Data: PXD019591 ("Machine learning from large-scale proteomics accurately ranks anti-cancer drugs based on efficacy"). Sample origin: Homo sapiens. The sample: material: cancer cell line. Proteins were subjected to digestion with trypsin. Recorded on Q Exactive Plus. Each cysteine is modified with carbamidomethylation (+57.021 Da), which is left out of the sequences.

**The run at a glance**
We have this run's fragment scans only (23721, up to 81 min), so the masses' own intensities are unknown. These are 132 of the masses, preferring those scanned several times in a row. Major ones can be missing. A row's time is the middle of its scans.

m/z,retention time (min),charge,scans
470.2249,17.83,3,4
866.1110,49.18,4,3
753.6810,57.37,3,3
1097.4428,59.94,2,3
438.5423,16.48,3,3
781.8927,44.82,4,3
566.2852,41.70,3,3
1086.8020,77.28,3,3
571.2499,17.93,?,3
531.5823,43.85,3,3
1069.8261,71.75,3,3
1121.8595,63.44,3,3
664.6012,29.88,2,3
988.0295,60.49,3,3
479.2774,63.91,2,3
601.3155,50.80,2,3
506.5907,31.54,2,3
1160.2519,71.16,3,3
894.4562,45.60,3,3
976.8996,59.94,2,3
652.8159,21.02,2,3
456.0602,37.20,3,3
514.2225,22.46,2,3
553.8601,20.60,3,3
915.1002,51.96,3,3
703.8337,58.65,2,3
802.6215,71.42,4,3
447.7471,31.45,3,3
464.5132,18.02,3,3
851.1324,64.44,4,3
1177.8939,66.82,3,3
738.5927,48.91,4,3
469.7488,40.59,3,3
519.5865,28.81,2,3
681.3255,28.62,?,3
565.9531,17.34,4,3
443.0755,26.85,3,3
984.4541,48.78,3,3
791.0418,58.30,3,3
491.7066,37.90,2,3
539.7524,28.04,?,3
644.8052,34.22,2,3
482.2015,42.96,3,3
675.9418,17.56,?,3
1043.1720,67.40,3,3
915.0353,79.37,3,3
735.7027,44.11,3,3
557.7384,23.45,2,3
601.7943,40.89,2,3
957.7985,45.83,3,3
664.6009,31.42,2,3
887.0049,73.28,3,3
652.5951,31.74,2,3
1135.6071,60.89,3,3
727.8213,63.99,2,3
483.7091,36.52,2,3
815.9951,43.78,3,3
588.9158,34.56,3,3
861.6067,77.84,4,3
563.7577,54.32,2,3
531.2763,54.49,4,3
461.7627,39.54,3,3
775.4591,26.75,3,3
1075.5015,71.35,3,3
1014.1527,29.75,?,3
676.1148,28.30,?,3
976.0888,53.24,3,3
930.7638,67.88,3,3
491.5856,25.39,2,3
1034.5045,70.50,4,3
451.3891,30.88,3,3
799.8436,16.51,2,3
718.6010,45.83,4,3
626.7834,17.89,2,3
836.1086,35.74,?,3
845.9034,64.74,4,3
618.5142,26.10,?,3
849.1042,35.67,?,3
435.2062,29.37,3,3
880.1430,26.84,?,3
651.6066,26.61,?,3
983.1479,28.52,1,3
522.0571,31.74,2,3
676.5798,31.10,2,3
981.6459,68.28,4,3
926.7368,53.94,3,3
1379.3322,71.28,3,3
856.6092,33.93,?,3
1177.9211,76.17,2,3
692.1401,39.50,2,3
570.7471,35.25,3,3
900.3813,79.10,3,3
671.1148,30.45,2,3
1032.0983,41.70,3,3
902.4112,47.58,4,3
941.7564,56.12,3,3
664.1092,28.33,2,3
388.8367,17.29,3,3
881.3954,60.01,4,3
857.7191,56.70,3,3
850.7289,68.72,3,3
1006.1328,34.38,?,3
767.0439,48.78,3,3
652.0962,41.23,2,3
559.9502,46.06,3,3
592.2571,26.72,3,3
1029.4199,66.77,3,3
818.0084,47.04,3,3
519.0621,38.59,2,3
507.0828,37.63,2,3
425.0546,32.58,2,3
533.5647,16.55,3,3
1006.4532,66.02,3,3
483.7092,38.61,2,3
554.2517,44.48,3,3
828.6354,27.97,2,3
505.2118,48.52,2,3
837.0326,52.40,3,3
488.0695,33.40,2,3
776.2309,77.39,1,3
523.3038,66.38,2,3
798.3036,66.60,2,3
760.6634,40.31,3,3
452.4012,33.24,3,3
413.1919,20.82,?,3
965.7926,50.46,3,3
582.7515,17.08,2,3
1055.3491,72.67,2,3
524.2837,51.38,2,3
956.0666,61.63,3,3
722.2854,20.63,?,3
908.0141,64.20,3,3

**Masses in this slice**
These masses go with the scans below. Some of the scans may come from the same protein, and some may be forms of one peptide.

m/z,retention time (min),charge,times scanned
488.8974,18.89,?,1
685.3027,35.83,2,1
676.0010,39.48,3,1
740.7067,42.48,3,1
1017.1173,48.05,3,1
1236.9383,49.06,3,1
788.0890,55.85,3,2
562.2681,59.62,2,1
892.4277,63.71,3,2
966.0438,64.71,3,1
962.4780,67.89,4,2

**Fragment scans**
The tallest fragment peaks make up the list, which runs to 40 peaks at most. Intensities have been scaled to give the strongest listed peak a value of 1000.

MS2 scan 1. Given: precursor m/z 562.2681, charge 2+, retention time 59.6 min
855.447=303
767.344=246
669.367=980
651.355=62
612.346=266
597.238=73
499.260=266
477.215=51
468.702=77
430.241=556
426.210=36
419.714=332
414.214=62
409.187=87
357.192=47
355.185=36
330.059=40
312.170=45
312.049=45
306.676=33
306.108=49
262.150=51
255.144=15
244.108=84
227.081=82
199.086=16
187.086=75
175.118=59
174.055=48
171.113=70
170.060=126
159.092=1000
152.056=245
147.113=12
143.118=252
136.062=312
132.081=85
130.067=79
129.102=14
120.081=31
Assigned peaks:
* 175.118 = y1
* 262.150 = y2
* 430.241 = y4
* 597.238 = y5
* 767.344 = y7
* 477.215 = y8²⁺
* 171.113 = b2
* 357.192 = b3
* 414.214 = b4
* 499.260 = y5-H3PO4
* 612.346 = y6-H3PO4
* 306.676 = y6-H3PO4²⁺
* 669.367 = y7-H3PO4
* 855.447 = y8-H3PO4
* 468.702 = y8-NH3²⁺
* 143.118 = a2
* 244.108 = int. WG
* 159.092 = imm W
Possible peptides:
#1 GLWGLS(ph)PASR - 0.99

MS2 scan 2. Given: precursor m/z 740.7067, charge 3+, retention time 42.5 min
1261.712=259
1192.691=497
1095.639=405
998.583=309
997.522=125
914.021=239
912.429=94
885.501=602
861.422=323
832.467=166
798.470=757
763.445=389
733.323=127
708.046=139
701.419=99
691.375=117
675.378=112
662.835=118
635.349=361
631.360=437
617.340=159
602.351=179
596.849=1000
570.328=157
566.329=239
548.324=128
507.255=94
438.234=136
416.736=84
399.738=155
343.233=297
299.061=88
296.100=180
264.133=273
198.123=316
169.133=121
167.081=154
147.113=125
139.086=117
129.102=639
Assigned peaks:
* 147.113 = y1
* 343.233 = y3
* 602.351 = y6
* 701.419 = y7
* 798.470 = y8
* 399.738 = y8²⁺
* 885.501 = y9
* 998.583 = y10
* 1095.639 = y11
* 548.324 = y11²⁺
* 1192.691 = y12
* 596.849 = y12²⁺
* 296.100 = b2
* 733.323 = b7
* 861.422 = b8
* 129.102 = y1-H2O
* 1261.712 = y13-H3PO4
* 631.360 = y13-H3PO4²⁺
* 914.021 = y19-H3PO4²⁺
* 997.522 = y20-H3PO4²⁺
* 198.123 = b2-H3PO4
* 635.349 = b7-H3PO4
* 763.445 = b8-H3PO4
* 662.835 = b13-H3PO4²⁺
* 708.046 = precursor-H3PO4³⁺
* 438.234 = int. PSGPV
* 566.329 = int. PSGPVK
Possible peptides:
#1 KS(ph)PSGPVKS(ph)PPLSPVGTTPVK - 0.98

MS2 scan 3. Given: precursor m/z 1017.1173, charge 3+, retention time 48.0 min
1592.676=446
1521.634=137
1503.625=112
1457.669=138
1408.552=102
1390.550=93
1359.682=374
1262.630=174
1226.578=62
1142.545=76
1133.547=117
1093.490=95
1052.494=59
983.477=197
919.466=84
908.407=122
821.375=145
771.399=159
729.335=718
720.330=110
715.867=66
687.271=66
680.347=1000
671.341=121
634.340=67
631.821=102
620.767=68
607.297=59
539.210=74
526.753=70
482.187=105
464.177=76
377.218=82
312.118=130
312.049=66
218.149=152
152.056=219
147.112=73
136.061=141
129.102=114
Assigned peaks:
* 147.112 = y1
* 218.149 = y2
* 634.340 = y6
* 771.399 = y7
* 983.477 = y9
* 1457.669 = y13
* 729.335 = y13²⁺
* 312.118 = b3
* 1408.552 = b14
* 1521.634 = b15
* 1592.676 = b16
* 129.102 = y1-H2O
* 1052.494 = y10-H3PO4
* 526.753 = y10-H3PO4²⁺
* 1262.630 = y12-H3PO4
* 631.821 = y12-H3PO4²⁺
* 1359.682 = y13-H3PO4
* 680.347 = y13-H3PO4²⁺
* 720.330 = y13-H2O²⁺
* 715.867 = y14-H3PO4²⁺
* 1226.578 = y24-H3PO4²⁺
* 482.187 = b5-H2O
* 539.210 = b6-H2O
* 1390.550 = b14-H2O
* 1503.625 = b15-H2O
* 687.271 = int. PPLS(ph)PD
Possible peptides:
#1 (pyro)-QEASTGQSPEDHASLAPPLS(ph)PDHSSLEAK - 0.90

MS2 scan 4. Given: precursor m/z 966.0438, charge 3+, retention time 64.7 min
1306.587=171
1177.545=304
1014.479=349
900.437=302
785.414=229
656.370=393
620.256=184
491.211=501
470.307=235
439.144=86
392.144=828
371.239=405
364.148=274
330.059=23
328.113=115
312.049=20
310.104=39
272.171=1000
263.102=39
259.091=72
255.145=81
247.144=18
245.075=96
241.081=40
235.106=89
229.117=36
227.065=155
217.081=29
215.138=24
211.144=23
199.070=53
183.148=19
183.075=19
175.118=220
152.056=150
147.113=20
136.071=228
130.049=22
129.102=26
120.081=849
Assigned peaks:
* 175.118 = y1
* 272.171 = y2
* 371.239 = y3
* 470.307 = y4
* 656.370 = y6
* 785.414 = y7
* 900.437 = y8
* 1014.479 = y9
* 1177.545 = y10
* 1306.587 = y11
* 130.049 = b1
* 245.075 = b2
* 392.144 = b3
* 491.211 = b4
* 620.256 = b5
* 255.145 = y2-NH3
* 227.065 = b2-H2O
* 217.081 = a2
* 364.148 = a3
* 229.117 = int. VE
* 235.106 = int. DF-CO
* 241.081 = int. EE-H2O
* 247.144 = int. FV
* 259.091 = int. EE
* 263.102 = int. DF
* 120.081 = imm F
Possible peptides:
#1 (ac)-SDFVESEAEES(ph)EEEYNDEGEVVPR - 0.80
#2 (ac)-SDFVES(ph)EAEESEEEYNDEGEVVPR - 0.20
The peaks do not settle the modification site.

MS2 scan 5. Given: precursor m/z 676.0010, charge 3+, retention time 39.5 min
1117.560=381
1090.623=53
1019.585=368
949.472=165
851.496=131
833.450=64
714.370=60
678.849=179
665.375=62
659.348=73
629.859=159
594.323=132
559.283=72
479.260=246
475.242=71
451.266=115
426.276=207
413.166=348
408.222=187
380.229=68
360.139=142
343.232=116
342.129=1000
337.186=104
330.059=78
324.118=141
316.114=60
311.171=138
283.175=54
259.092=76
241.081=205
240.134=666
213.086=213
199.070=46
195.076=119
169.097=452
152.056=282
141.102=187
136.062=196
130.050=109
Assigned peaks:
* 343.232 = y3
* 949.472 = y8
* 475.242 = y8²⁺
* 1117.560 = y10
* 559.283 = y10²⁺
* 678.849 = y13²⁺
* 714.370 = y14²⁺
* 130.050 = b1
* 259.092 = b2
* 360.139 = b3
* 851.496 = y8-H3PO4
* 1019.585 = y10-H3PO4
* 1090.623 = y11-H3PO4
* 629.859 = y13-H3PO4²⁺
* 665.375 = y14-H3PO4²⁺
* 241.081 = b2-H2O
* 342.129 = b3-H2O
* 413.166 = b4-H2O
* 141.102 = int. AP-CO
* 169.097 = int. AP
* 240.134 = int. APA
* 311.171 = int. APAA
* 337.186 = int. PAAP
* 408.222 = int. PAAPA
* 479.260 = int. PAAPAA
* 594.323 = int. PAPAEK
Possible peptides:
#1 (ac)-SETAPAAPAAPAPAEKT(ph)PVK - 0.99

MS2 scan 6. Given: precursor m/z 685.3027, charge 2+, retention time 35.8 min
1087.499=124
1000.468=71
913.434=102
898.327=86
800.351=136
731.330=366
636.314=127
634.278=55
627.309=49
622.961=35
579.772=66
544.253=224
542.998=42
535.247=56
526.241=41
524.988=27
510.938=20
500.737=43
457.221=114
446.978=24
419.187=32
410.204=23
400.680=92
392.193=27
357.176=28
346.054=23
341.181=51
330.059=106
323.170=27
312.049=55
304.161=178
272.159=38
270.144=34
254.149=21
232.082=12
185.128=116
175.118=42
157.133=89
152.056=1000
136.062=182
Assigned peaks:
* 175.118 = y1
* 304.161 = y2
* 419.187 = y3
* 634.278 = y5
* 731.330 = y6
* 898.327 = y7
* 185.128 = b2
* 272.159 = b3
* 800.351 = y7-H3PO4
* 400.680 = y7-H3PO4²⁺
* 913.434 = y8-H3PO4
* 457.221 = y8-H3PO4²⁺
* 1000.468 = y9-H3PO4
* 500.737 = y9-H3PO4²⁺
* 1087.499 = y10-H3PO4
* 544.253 = y10-H3PO4²⁺
* 579.772 = y11-H3PO4²⁺
* 254.149 = b3-H2O
* 341.181 = b4-H2O
* 157.133 = a2
* 636.314 = precursor-H3PO4²⁺
Possible peptides:
#1 LASSLS(ph)PSQDER - 0.99

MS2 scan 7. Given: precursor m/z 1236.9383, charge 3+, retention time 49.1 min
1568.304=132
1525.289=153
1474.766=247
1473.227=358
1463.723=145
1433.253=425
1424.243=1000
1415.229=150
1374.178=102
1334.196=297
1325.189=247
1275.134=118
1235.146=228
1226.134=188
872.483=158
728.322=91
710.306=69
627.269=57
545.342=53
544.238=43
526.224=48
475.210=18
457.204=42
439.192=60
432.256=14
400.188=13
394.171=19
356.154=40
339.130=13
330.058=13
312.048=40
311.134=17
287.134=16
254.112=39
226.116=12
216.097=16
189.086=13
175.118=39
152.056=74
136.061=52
Assigned peaks:
* 175.118 = y1
* 432.256 = y4
* 545.342 = y5
* 872.483 = y8
* 1275.134 = y24²⁺
* 1374.178 = y26²⁺
* 1473.227 = y28²⁺
* 475.210 = b6
* 1226.134 = y24-H3PO4²⁺
* 1325.189 = y26-H3PO4²⁺
* 1424.243 = y28-H3PO4²⁺
* 1474.766 = y29-H3PO4²⁺
* 1525.289 = y30-H3PO4²⁺
* 356.154 = b5-H2O
* 457.204 = b6-H2O
* 544.238 = b7-H2O
* 189.086 = int. ST
* 216.097 = int. GAS
Possible peptides:
#1 GGASTTSTTPTPTPSSTSTSRPVPTAQLS(ph)PTEISAVR - 0.75
#2 other - 0.25

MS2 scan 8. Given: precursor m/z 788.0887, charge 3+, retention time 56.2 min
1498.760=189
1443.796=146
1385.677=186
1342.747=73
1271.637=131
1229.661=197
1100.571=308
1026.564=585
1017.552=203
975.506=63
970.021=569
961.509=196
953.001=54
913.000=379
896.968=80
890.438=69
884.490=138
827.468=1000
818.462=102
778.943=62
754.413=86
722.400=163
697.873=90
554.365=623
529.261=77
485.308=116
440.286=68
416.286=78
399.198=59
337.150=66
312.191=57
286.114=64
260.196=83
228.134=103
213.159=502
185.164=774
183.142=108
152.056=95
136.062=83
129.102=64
Assigned peaks: -
Possible peptides: unknown

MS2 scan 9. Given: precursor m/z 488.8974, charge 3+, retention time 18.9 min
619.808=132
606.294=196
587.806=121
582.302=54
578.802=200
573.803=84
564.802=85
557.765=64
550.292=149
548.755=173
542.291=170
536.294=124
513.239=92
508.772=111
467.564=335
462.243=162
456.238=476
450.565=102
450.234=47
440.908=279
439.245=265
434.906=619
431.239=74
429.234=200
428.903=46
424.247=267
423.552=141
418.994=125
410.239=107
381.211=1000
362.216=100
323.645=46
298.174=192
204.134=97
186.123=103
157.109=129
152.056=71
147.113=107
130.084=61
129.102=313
Assigned peaks:
* 147.113 = y1
* 204.134 = y2
* 606.294 = y6
* 439.245 = b5
* 298.174 = b6²⁺
* 557.765 = b11²⁺
* 129.102 = y1-H2O
* 130.084 = y1-NH3
* 186.123 = y2-H2O
* 542.291 = y6-CH4SO
* 381.211 = b8-H3PO4²⁺
* 513.239 = b10-H2O²⁺
* 508.772 = b11-H3PO4²⁺
* 548.755 = b11-H2O²⁺
* 582.302 = b12-H3PO4²⁺
* 456.238 = precursor-H3PO4³⁺
* 467.564 = precursor-CH4SO³⁺
* 536.294 = int. PAGGRP
Possible peptides:
#1 RPAGGRPS(ph)PSAM(ox)GK - 0.90

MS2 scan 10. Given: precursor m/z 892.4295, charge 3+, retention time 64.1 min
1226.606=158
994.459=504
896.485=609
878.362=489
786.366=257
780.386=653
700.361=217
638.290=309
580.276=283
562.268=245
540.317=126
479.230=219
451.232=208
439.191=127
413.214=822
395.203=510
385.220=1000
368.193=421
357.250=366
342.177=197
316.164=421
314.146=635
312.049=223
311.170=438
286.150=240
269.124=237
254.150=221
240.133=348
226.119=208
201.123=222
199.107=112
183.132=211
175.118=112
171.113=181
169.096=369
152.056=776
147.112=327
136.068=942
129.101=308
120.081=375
Assigned peaks:
* 147.112 = y1
* 357.250 = y3
* 638.290 = y6
* 994.459 = y9
* 314.146 = b5
* 413.214 = b6
* 129.101 = y1-H2O
* 540.317 = y6-H3PO4
* 878.362 = y8-NH3
* 439.191 = y8-H2O²⁺
* 896.485 = y9-H3PO4
* 395.203 = b6-H2O
* 286.150 = a5
* 385.220 = a6
* 254.150 = int. GVP
* 316.164 = int. PAF
* 479.230 = int. PAFY
* 580.276 = int. PAFYT
* 120.081 = imm F
Possible peptides:
#1 AGGAGVPAFYTPTGYGTLVQEGGS(ph)PIK - 0.60
#2 other - 0.40

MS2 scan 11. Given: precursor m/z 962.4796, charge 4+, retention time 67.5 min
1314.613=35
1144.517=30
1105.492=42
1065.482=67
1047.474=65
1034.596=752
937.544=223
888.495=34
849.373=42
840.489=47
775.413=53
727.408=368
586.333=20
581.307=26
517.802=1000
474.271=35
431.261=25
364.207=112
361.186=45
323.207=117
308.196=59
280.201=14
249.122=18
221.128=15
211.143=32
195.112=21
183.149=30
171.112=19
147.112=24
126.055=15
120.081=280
Assigned peaks:
* 147.112 = y1
* 431.261 = y4
* 727.408 = y8
* 364.207 = y8²⁺
* 840.489 = y9
* 937.544 = y10
* 1034.596 = y11
* 517.802 = y11²⁺
* 249.122 = b2
* 1065.482 = b10
* 849.373 = b8-H2O
* 1047.474 = b10-H2O
* 1144.517 = b11-H2O
* 221.128 = a2
* 171.112 = int. LG
* 183.149 = int. PL-CO
* 195.112 = int. PP
* 211.143 = int. PL
* 308.196 = int. PPL
* 323.207 = int. PPK
* 120.081 = imm F
Possible peptides:
#1 FTSSQTQSPTPPKPPS(ph)PSFELGLSSFPPLPGAAGNLK - 0.25
#2 FTSSQTQS(ph)PTPPKPPSPSFELGLSSFPPLPGAAGNLK - 0.10
#3 FTSSQTQSPTPPKPPSPSFELGLS(ph)SFPPLPGAAGNLK - 0.05
#4 FTSSQTQSPTPPKPPSPS(ph)FELGLSSFPPLPGAAGNLK - 0.05
#5 other - 0.55
The peaks do not settle the modification site.

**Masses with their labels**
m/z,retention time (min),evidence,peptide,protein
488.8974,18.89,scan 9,RPAGGRPS(ph)PSAM(ox)GK,LARP4B
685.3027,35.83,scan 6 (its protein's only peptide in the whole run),LASSLS(ph)PSQDER,NOL4L (rests on one peptide)
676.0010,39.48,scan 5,(ac)-SETAPAAPAAPAPAEKT(ph)PVK,H1-4
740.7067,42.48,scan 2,KS(ph)PSGPVKS(ph)PPLSPVGTTPVK,C2orf49
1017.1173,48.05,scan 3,(pyro)-QEASTGQSPEDHASLAPPLS(ph)PDHSSLEAK,NES
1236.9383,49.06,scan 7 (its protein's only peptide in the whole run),GGASTTSTTPTPTPSSTSTSRPVPTAQLS(ph)PTEISAVR (uncertain),"NOL4L, if the peptide is right (rests on one peptide)"
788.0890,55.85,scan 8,unlabelled,-
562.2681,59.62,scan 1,GLWGLS(ph)PASR,SF1
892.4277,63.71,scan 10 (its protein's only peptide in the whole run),AGGAGVPAFYTPTGYGTLVQEGGS(ph)PIK (uncertain),"OXCT1, if the peptide is right (rests on one peptide)"
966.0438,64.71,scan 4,(ac)-SDFVESEAEES(ph)EEEYNDEGEVVPR (site uncertain),SUPT6H
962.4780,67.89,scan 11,FTSSQTQSPTPPKPPS(ph)PSFELGLSSFPPLPGAAGNLK (only a guess),"LARP4B, if the peptide is right"